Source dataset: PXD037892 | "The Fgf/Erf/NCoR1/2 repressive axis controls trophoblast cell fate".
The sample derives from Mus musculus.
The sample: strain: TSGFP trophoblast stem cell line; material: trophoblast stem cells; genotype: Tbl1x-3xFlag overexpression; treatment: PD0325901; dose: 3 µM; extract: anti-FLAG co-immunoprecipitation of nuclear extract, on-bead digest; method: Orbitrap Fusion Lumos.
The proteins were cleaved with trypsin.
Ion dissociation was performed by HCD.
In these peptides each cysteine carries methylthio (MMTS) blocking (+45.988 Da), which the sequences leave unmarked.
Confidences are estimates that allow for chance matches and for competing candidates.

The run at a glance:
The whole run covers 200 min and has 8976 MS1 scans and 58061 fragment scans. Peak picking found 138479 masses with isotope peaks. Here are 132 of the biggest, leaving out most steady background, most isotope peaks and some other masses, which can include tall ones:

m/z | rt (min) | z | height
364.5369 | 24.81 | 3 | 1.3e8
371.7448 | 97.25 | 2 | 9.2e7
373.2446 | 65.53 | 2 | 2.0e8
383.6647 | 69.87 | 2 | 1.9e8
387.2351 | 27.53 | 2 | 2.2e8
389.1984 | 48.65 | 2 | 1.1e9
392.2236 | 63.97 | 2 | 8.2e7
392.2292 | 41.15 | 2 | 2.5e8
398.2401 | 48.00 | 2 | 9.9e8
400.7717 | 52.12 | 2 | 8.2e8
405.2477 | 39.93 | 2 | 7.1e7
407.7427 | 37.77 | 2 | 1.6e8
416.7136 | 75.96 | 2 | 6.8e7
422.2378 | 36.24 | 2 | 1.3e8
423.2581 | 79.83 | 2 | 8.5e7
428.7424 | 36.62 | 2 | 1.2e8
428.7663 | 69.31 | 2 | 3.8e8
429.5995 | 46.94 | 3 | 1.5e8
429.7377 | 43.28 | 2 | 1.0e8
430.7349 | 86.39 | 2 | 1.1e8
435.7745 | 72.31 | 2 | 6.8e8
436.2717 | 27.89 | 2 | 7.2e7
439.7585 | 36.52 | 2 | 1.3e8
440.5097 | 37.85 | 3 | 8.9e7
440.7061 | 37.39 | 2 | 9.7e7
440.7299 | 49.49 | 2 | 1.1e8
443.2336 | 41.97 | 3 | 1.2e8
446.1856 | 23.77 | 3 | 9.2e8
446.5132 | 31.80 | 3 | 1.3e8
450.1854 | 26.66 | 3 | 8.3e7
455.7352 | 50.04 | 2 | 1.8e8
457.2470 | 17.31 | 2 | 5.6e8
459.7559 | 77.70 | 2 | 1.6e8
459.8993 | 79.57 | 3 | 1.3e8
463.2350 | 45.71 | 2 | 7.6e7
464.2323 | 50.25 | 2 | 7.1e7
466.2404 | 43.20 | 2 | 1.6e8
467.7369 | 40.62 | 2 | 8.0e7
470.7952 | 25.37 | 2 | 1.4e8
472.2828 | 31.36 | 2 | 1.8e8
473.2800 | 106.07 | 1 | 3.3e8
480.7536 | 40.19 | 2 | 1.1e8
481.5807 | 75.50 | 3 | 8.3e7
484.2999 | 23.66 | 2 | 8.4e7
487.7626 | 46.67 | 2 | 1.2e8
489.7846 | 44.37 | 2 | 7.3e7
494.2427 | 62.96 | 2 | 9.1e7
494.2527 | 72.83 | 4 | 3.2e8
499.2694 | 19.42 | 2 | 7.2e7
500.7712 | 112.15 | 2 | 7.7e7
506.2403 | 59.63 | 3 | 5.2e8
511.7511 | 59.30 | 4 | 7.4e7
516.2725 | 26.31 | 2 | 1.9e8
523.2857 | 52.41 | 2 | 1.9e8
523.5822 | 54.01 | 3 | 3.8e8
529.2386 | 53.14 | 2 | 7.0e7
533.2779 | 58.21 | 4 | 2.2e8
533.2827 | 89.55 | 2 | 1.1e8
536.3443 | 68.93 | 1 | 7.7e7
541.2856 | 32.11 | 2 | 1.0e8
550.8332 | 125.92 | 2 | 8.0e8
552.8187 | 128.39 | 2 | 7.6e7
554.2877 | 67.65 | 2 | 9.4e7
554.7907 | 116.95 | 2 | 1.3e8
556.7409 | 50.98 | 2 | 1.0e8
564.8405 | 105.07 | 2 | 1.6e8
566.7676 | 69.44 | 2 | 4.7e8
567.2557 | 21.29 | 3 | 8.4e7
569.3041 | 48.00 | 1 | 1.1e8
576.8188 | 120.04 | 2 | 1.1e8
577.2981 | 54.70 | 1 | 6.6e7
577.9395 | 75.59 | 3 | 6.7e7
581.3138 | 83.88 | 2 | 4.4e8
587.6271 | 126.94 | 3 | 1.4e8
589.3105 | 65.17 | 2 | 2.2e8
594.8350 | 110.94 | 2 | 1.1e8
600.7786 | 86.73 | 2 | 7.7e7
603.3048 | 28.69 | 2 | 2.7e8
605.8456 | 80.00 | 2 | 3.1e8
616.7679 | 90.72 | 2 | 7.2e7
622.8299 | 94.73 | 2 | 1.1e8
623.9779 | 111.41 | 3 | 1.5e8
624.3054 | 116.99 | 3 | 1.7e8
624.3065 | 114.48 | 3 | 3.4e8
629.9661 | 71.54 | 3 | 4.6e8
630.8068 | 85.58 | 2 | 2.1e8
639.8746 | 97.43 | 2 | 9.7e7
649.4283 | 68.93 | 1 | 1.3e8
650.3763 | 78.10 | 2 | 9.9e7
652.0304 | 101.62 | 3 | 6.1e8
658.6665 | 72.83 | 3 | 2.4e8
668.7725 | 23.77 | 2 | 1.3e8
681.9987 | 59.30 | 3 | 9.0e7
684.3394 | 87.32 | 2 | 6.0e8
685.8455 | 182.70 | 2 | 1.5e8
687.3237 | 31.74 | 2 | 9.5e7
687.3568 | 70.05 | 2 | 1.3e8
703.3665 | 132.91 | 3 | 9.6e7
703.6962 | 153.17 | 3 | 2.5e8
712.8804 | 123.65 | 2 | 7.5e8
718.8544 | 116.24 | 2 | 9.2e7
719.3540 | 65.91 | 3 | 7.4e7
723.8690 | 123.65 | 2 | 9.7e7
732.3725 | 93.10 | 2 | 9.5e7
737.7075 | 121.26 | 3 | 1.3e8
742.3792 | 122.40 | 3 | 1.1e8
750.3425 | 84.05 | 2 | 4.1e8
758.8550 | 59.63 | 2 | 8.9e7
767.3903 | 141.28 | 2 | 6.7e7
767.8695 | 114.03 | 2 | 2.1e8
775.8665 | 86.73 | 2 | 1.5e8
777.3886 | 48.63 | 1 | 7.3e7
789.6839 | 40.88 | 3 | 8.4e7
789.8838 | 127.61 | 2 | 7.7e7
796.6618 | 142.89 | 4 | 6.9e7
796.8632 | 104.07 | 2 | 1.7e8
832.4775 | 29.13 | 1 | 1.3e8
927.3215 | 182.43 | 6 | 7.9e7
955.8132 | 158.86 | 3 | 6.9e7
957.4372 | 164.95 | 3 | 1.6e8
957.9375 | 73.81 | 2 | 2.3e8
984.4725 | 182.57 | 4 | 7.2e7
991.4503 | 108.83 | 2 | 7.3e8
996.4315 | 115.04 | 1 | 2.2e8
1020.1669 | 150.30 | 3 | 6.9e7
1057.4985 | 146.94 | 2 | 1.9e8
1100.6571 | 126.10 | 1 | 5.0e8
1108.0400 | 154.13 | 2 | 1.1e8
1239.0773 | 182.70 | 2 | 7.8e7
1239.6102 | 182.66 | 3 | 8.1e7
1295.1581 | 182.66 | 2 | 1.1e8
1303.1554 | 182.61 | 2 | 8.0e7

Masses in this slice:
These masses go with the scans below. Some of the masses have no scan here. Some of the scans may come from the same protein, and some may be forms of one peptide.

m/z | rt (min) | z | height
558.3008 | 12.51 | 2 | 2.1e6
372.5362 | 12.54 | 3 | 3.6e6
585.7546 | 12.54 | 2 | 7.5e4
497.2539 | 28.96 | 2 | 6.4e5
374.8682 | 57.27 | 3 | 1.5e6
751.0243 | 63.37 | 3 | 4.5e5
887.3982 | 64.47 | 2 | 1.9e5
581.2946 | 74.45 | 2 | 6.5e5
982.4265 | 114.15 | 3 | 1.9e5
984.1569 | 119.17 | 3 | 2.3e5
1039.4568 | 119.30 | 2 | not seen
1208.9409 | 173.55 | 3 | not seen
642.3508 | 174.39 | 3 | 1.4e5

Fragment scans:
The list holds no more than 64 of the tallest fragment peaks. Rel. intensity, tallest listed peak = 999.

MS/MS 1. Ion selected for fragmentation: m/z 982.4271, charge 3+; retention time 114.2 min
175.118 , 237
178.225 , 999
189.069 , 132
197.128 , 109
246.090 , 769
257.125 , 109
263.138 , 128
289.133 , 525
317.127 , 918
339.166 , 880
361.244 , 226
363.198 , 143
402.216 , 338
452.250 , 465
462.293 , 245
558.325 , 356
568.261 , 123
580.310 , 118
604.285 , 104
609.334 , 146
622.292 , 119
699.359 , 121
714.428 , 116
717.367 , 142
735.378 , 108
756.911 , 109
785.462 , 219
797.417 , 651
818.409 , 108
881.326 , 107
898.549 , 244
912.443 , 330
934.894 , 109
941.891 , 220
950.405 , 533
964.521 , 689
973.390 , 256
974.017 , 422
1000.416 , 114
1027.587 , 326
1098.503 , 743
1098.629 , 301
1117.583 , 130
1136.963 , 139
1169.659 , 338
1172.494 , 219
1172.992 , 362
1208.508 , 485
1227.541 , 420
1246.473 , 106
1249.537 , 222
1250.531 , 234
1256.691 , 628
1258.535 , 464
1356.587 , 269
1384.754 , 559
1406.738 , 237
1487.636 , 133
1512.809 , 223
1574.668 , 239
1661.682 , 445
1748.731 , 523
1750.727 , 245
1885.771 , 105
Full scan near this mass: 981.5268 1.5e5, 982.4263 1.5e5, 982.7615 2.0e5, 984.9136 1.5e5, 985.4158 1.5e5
Peaks accounted for: 175.118 -> y1 +R; 363.198 -> y3 +TS; 609.334 -> y5 +FV; 797.417 -> y7 +ST; 912.443 -> y8 +D; 1098.503 -> y10 +GE; 1227.541 -> y11 +E; 1356.587 -> y12 +E; 1487.636 -> y13 +M; 1574.668 -> y14 +S; 1661.682 -> y15 +S; 1748.731 -> y16 +S; 1885.771 -> y17 +H; 1000.416 -> y18^2 +N; 1136.963 -> y20^2 +SW; 1172.494 -> y21^2 +A; 1258.535 -> y23^2 +TA; 189.069 -> b2 +MG; 246.090 -> b3 +G; 317.127 -> b4 +A; 934.894 -> y17-NH3^2; 1249.537 -> y23-H2O^2; 289.133 -> a4; 1172.992 -> y21^2 isotope
ID: MGGAITAASWNHSSSMEEGEDSTFVTSR (very high, 99%)

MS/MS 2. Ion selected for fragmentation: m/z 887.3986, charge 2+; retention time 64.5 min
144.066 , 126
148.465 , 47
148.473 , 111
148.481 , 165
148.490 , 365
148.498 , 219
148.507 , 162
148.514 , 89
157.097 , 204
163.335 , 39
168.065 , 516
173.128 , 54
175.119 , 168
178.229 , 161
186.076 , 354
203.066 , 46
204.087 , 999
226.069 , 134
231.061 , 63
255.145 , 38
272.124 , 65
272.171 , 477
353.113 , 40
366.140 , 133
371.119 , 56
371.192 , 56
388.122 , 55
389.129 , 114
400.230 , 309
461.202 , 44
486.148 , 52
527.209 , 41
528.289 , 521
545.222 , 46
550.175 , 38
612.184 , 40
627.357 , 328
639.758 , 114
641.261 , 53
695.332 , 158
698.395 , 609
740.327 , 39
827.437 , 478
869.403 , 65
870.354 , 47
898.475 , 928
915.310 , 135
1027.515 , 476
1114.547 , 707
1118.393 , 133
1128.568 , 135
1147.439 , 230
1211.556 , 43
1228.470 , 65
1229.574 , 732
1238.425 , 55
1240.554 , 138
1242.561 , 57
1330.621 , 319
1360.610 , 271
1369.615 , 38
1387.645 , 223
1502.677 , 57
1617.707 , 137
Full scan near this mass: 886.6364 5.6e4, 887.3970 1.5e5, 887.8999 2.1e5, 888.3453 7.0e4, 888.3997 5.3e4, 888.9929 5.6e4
Peaks accounted for: 175.119 -> y1 +R; 272.171 -> y2 +P; 400.230 -> y3 +Q; 528.289 -> y4 +Q; 627.357 -> y5 +V; 698.395 -> y6 +A; 827.437 -> y7 +E; 898.475 -> y8 +A; 1027.515 -> y9 +E; 1114.547 -> y10 +S; 1229.574 -> y11 +D; 1330.621 -> y12 +T; 1387.645 -> y13 +G; 1502.677 -> y14 +D; 1617.707 -> y15 +D; 157.097 -> b2 +GV; 272.124 -> b3 +D; 545.222 -> b6 +DGT; 1147.439 -> b12; 255.145 -> y2-NH3; 1211.556 -> y11-H2O; 527.209 -> b6-H2O; 203.066 -> DS internal; 231.061 -> DD internal; 371.192 -> AEAV internal; 389.129 -> DDGT internal
ID: GVDDGTDSEAEAVQQPR (very high, 99%)

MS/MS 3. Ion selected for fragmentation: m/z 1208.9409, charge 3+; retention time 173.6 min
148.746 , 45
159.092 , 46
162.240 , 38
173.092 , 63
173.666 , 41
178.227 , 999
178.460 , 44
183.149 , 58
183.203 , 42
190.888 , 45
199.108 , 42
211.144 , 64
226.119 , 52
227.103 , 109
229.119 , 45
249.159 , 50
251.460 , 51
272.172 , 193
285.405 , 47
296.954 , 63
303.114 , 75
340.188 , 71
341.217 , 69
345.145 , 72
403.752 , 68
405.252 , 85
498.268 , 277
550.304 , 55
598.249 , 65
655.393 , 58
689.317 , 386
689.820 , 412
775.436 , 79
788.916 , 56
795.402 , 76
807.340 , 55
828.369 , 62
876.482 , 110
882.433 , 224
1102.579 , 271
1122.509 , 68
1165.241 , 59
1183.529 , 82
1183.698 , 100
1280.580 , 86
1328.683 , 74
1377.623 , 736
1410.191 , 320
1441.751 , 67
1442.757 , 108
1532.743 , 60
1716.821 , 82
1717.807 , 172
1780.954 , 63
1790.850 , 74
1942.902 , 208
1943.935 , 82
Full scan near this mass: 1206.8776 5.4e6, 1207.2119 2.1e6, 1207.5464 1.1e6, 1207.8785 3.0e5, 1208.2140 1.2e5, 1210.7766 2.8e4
Peaks accounted for: 272.172 -> y2 +PR; 498.268 -> y4 +PE; 795.402 -> y7 +PAE; 882.433 -> y8 +S; 1183.529 -> y11 +ADD; 1280.580 -> y12 +P; 1377.623 -> y13 +P; 689.317 -> y13^2; 1716.821 -> y16 +PEL; 1942.902 -> y18 +PE; 249.159 -> a2; 340.188 -> PEL internal; 405.252 -> PPPL internal; 689.820 -> y13^2 isotope
ID: IYESVLTPPPLGALETPEPELPPADDSPAEPEPR at M+1 (high, 90%)

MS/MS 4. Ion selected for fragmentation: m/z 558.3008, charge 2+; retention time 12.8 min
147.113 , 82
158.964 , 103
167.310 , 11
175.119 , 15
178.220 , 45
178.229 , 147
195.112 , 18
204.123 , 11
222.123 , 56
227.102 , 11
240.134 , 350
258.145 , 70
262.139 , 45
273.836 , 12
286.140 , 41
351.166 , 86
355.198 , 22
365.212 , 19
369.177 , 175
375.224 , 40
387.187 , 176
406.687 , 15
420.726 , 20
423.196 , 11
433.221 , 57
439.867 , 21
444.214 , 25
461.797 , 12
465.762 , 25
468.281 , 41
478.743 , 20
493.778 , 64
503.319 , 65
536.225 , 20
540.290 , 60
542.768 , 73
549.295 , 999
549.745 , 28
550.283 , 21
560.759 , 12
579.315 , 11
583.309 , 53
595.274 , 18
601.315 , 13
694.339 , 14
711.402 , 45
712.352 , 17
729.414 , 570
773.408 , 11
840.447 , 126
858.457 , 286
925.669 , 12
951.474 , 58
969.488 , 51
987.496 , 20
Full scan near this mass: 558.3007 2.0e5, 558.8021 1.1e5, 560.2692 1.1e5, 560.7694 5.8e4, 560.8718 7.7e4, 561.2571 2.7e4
Peaks accounted for: 147.113 -> y1 +K; 262.139 -> y2 +D; 375.224 -> y3 +L; 503.319 -> y4 +K; 729.414 -> y6 +PE; 365.212 -> y6^2; 858.457 -> y7 +E; 493.778 -> y8^2 +K; 258.145 -> b2 +EK; 387.187 -> b3 +E; 969.488 -> b8; 711.402 -> y6-H2O; 840.447 -> y7-H2O; 420.726 -> y7-H2O^2; 240.134 -> b2-H2O; 369.177 -> b3-H2O; 595.274 -> b5-H2O; 951.474 -> b8-H2O; 549.295 -> p-H2O^2; 227.102 -> EP internal; 355.198 -> KEP internal; 468.281 -> PEKL internal; 583.309 -> PEKLD internal
ID: EKEPEKLDK (high, 90%)

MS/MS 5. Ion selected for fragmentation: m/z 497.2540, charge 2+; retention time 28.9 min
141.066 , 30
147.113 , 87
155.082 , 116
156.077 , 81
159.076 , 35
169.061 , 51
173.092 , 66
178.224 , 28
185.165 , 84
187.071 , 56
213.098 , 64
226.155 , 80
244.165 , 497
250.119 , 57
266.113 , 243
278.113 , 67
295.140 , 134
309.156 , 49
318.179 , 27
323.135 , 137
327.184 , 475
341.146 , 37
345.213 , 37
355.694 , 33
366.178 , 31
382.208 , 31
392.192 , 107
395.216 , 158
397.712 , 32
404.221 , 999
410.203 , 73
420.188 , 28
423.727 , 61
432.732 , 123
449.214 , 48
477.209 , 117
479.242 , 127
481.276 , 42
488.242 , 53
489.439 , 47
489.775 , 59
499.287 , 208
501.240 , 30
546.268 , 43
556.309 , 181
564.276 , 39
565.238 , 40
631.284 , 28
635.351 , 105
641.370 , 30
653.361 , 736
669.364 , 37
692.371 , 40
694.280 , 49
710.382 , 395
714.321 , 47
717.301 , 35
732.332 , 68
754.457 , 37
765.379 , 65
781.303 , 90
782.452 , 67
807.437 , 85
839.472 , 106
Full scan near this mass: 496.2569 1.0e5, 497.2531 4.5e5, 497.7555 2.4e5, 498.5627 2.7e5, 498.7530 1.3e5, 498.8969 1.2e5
Peaks accounted for: 147.113 -> y1 +K; 244.165 -> y2 +P; 345.213 -> y3 +T; 499.287 -> y5 +PG; 556.309 -> y6 +G; 653.361 -> y7 +P; 327.184 -> y7^2; 710.382 -> y8 +G; 355.694 -> y8^2; 807.437 -> y9 +P; 404.221 -> y9^2; 432.732 -> y10^2 +G; 187.071 -> b2 +EG; 341.146 -> b4 +PG; 226.155 -> y2-H2O; 481.276 -> y5-H2O; 635.351 -> y7-H2O; 318.179 -> y7-H2O^2; 692.371 -> y8-H2O; 395.216 -> y9-H2O^2; 423.727 -> y10-H2O^2; 169.061 -> b2-H2O; 266.113 -> b3-H2O; 323.135 -> b4-H2O; 420.188 -> b5-H2O; 477.209 -> b6-H2O; 631.284 -> b8-H2O; 732.332 -> b9-H2O; 159.076 -> a2; 155.082 -> GP internal; 309.156 -> GPGP internal; 410.203 -> PGPGT internal
ID: EGPGPGPGTPK (very high, 99%)

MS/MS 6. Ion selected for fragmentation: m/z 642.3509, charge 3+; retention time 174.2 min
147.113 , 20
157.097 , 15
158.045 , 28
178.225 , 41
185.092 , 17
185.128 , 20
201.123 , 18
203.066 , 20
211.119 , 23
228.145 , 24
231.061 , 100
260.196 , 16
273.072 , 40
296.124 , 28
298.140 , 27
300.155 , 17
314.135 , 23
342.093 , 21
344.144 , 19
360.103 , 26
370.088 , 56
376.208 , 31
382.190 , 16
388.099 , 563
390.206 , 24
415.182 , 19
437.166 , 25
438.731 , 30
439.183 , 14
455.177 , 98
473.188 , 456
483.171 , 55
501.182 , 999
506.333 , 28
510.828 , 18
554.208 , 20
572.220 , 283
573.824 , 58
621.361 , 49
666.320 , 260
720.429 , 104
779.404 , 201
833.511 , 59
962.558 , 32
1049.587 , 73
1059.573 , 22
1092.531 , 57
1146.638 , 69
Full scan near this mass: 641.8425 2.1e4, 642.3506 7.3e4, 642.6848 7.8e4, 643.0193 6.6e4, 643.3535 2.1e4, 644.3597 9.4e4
Peaks accounted for: 147.113 -> y1 +K; 260.196 -> y2 +L; 506.333 -> y4 +FV; 621.361 -> y5 +D; 720.429 -> y6 +V; 833.511 -> y7 +I; 962.558 -> y8 +E; 1049.587 -> y9 +S; 1146.638 -> y10 +P; 573.824 -> y10^2; 228.145 -> b2 +AR; 666.320 -> b6; 779.404 -> b7 +L; 390.206 -> b7^2; 438.731 -> b8^2 +P; 1092.531 -> b10 +SE; 211.119 -> b2-NH3; 296.124 -> PSE-H2O internal; 314.135 -> PSE internal; 439.183 -> PPED internal
ID: ARPPEDLPSEIVDFVLK (very high, 99%)

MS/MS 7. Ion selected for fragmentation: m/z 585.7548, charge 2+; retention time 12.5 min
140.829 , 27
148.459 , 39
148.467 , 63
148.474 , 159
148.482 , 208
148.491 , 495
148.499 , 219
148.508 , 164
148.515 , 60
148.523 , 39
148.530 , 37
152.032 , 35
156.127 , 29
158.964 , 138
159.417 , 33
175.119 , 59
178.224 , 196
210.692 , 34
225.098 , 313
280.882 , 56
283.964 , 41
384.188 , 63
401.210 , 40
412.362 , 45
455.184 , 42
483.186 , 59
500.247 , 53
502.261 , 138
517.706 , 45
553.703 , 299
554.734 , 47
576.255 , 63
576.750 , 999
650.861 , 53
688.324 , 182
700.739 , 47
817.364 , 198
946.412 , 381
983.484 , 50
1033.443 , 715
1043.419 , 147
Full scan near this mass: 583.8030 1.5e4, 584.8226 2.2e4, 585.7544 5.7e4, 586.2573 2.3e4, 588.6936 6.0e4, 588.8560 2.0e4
Peaks accounted for: 175.119 -> y1 +R; 401.210 -> y3 +PE; 502.261 -> y4 +T; 688.324 -> y6 +GE; 817.364 -> y7 +E; 946.412 -> y8 +E; 1033.443 -> y9 +S; 225.098 -> b2 +HS; 483.186 -> b4 +EE; 384.188 -> y3-NH3; 576.750 -> p-H2O^2
ID: HSEEGETPER (very high, 99%)

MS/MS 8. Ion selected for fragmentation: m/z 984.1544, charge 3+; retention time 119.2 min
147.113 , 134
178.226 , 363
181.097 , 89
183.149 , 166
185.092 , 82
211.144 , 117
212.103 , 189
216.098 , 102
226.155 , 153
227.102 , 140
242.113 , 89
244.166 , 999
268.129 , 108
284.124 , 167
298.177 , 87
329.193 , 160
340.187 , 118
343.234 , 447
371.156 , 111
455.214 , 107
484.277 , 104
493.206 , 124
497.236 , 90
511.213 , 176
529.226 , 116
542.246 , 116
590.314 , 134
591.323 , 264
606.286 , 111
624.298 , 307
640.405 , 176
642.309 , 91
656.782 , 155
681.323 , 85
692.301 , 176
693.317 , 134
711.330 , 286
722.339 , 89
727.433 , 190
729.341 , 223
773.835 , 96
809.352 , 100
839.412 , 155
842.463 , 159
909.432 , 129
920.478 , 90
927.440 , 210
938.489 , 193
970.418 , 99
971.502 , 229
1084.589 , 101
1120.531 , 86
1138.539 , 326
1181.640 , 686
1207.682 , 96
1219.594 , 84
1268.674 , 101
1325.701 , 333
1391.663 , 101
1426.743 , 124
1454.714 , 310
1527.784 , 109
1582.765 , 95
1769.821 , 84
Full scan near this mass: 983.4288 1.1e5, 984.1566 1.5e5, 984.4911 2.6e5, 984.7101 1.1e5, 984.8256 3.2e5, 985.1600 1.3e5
Peaks accounted for: 147.113 -> y1 +K; 244.166 -> y2 +P; 343.234 -> y3 +V; 640.405 -> y6 +PTV; 727.433 -> y7 +S; 842.463 -> y8 +D; 971.502 -> y9 +E; 1084.589 -> y10 +L; 1181.640 -> y11 +P; 591.323 -> y11^2; 1268.674 -> y12 +S; 1325.701 -> y13 +G; 1426.743 -> y14 +T; 1527.784 -> y15 +T; 242.113 -> b3 +SGP; 371.156 -> b4 +E; 529.226 -> b6 +GT; 642.309 -> b7 +L; 729.341 -> b8 +S; 927.440 -> b10 +PT; 1138.539 -> b12 +PN; 1769.821 -> b19; 226.155 -> y2-H2O; 511.213 -> b6-H2O; 624.298 -> b7-H2O; 711.330 -> b8-H2O; 909.432 -> b10-H2O; 1120.531 -> b12-H2O; 183.149 -> PL-CO internal; 185.092 -> SP internal; 211.144 -> PL internal; 212.103 -> PN internal; 227.102 -> PE internal; 284.124 -> GPE internal; 298.177 -> LSP internal; 340.187 -> PLE internal; 455.214 -> PLED internal; 497.236 -> PNPST internal; 542.246 -> PLEDS internal
ID: SGPEGTLSPTPNPSTTTGSPLEDSPTVVPK (very high, 99%)

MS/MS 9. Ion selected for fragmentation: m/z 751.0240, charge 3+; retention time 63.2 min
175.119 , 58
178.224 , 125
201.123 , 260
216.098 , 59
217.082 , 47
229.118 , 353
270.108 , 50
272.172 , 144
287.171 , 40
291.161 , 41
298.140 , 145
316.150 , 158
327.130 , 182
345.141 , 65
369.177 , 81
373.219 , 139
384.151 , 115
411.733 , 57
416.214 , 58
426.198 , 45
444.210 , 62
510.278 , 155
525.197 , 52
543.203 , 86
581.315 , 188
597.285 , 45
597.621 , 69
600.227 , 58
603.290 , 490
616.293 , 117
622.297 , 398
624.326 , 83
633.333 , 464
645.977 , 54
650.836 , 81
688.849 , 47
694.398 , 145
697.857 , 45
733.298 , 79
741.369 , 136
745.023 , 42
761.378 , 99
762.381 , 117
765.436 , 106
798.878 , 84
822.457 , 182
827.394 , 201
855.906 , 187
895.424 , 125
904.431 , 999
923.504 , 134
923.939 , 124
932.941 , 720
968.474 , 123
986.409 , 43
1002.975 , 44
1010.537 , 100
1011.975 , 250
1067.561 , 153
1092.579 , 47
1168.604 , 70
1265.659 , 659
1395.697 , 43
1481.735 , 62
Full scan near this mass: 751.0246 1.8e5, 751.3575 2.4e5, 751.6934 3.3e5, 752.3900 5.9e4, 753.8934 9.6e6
Peaks accounted for: 175.119 -> y1 +R; 272.172 -> y2 +P; 373.219 -> y3 +T; 510.278 -> y4 +H; 581.315 -> y5 +A; 291.161 -> y5^2; 694.398 -> y6 +L; 765.436 -> y7 +A; 822.457 -> y8 +G; 411.733 -> y8^2; 923.504 -> y9 +T; 1010.537 -> y10 +S; 1067.561 -> y11 +G; 1168.604 -> y12 +T; 1265.659 -> y13 +P; 633.333 -> y13^2; 697.857 -> y14^2 +E; 1481.735 -> y15 +S; 741.369 -> y15^2; 798.878 -> y16^2 +D; 827.394 -> y17^2 +G; 855.906 -> y18^2 +G; 904.431 -> y19^2 +P; 932.941 -> y20^2 +G; 645.977 -> y21^3 +A; 1011.975 -> y22^2 +S; 229.118 -> b2 +VE; 316.150 -> b3 +S; 444.210 -> b5 +AG; 986.409 -> b11; 624.326 -> y13-H2O^2; 688.849 -> y14-H2O^2; 895.424 -> y19-H2O^2; 923.939 -> y20-H2O^2; 1002.975 -> y22-H2O^2; 298.140 -> b3-H2O; 369.177 -> b4-H2O; 426.198 -> b5-H2O; 201.123 -> a2; 416.214 -> a5; 745.023 -> p-H2O^3; 216.098 -> SAG internal; 217.082 -> ES internal; 327.130 -> PGGD internal; 345.141 -> ESAG internal; 543.203 -> PGGDSE internal
ID: VESAGPGGDSEPTGSTGALAHTPR (very high, 99%)

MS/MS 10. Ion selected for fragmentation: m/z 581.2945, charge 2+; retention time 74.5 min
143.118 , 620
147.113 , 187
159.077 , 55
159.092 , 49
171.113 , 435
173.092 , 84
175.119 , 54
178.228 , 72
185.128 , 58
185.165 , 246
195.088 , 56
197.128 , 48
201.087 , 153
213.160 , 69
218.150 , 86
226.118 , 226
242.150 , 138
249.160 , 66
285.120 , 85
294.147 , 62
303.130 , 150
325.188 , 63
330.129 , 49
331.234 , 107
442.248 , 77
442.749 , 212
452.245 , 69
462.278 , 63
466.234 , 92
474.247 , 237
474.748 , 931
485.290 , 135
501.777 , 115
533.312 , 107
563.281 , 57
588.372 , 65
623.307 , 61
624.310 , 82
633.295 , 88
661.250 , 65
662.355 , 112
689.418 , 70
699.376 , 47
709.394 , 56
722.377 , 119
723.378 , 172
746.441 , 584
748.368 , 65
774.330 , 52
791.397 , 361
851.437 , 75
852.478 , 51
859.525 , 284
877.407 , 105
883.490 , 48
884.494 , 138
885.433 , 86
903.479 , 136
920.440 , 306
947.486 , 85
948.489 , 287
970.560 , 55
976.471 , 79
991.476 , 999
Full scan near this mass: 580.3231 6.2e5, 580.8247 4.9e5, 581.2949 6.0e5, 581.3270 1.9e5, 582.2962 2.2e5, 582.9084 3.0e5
Peaks accounted for: 147.113 -> y1 +K; 218.150 -> y2 +A; 331.234 -> y3 +L; 462.278 -> y4 +M; 533.312 -> y5 +A; 662.355 -> y6 +E; 791.397 -> y7 +E; 920.440 -> y8 +E; 991.476 -> y9 +A; 171.113 -> b2 +AV; 242.150 -> b3 +A; 143.118 -> a2; 330.129 -> AEE internal
ID: AVAEEEAMLAK (very high, 99%)

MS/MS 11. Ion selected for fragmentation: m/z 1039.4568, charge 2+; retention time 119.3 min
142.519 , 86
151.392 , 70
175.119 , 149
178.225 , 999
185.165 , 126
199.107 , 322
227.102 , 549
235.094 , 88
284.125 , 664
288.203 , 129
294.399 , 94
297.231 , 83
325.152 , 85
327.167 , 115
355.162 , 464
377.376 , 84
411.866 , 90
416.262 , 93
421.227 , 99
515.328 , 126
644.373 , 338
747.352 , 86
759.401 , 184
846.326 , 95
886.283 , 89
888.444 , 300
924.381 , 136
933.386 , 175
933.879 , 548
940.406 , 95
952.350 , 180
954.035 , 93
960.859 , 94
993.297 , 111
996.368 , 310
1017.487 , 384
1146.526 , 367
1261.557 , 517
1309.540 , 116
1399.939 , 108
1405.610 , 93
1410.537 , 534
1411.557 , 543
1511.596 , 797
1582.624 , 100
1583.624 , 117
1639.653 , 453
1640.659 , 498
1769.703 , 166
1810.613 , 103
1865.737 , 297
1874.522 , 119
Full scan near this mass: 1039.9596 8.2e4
Peaks accounted for: 175.119 -> y1 +R; 288.203 -> y2 +L; 416.262 -> y3 +Q; 515.328 -> y4 +V; 644.373 -> y5 +E; 759.401 -> y6 +D; 888.444 -> y7 +E; 1017.487 -> y8 +E; 1146.526 -> y9 +E; 1261.557 -> y10 +D; 1410.537 -> y11 +C; 1511.596 -> y12 +T; 1582.624 -> y13 +A; 1639.653 -> y14 +G; 1865.737 -> y16 +PE; 933.386 -> y16^2; 924.381 -> y16-H2O^2; 185.165 -> a2; 199.107 -> PE-CO internal; 227.102 -> PE internal; 284.125 -> PEG internal; 355.162 -> PEGA internal; 1583.624 -> y13 isotope; 1640.659 -> y14 isotope
ID: VLPEGATCDEEEDEVQLR (very high, 99%)

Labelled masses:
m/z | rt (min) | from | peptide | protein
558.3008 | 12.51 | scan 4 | EKEPEKLDK | Sf3b2
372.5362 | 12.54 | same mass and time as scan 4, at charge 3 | EKEPEKLDK | Sf3b2
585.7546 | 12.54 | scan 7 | HSEEGETPER | Kmt2b
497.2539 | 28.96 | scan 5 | EGPGPGPGTPK | Kmt2b
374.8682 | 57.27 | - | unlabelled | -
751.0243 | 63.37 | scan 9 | VESAGPGGDSEPTGSTGALAHTPR | Kmt2b
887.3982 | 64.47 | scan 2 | GVDDGTDSEAEAVQQPR | Kmt2b
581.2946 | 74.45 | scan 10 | AVAEEEAMLAK | Kmt2b
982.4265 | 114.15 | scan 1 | MGGAITAASWNHSSSMEEGEDSTFVTSR | a variant or close relative of Luzp1
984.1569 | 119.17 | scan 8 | SGPEGTLSPTPNPSTTTGSPLEDSPTVVPK | Kmt2b
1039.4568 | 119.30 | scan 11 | VLPEGATCDEEEDEVQLR | Kmt2b
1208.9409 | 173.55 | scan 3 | IYESVLTPPPLGALETPEPELPPADDSPAEPEPR at M+1 | Kmt2b
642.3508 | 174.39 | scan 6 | ARPPEDLPSEIVDFVLK | a variant or close relative of Kmt2b

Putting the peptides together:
- Scans 2, 3, 5, 6, 7, 8, 9, 10 and 11: 9 peptides of Histone-lysine N-methyltransferase 2B (Kmt2b, O08550) or of its close relatives.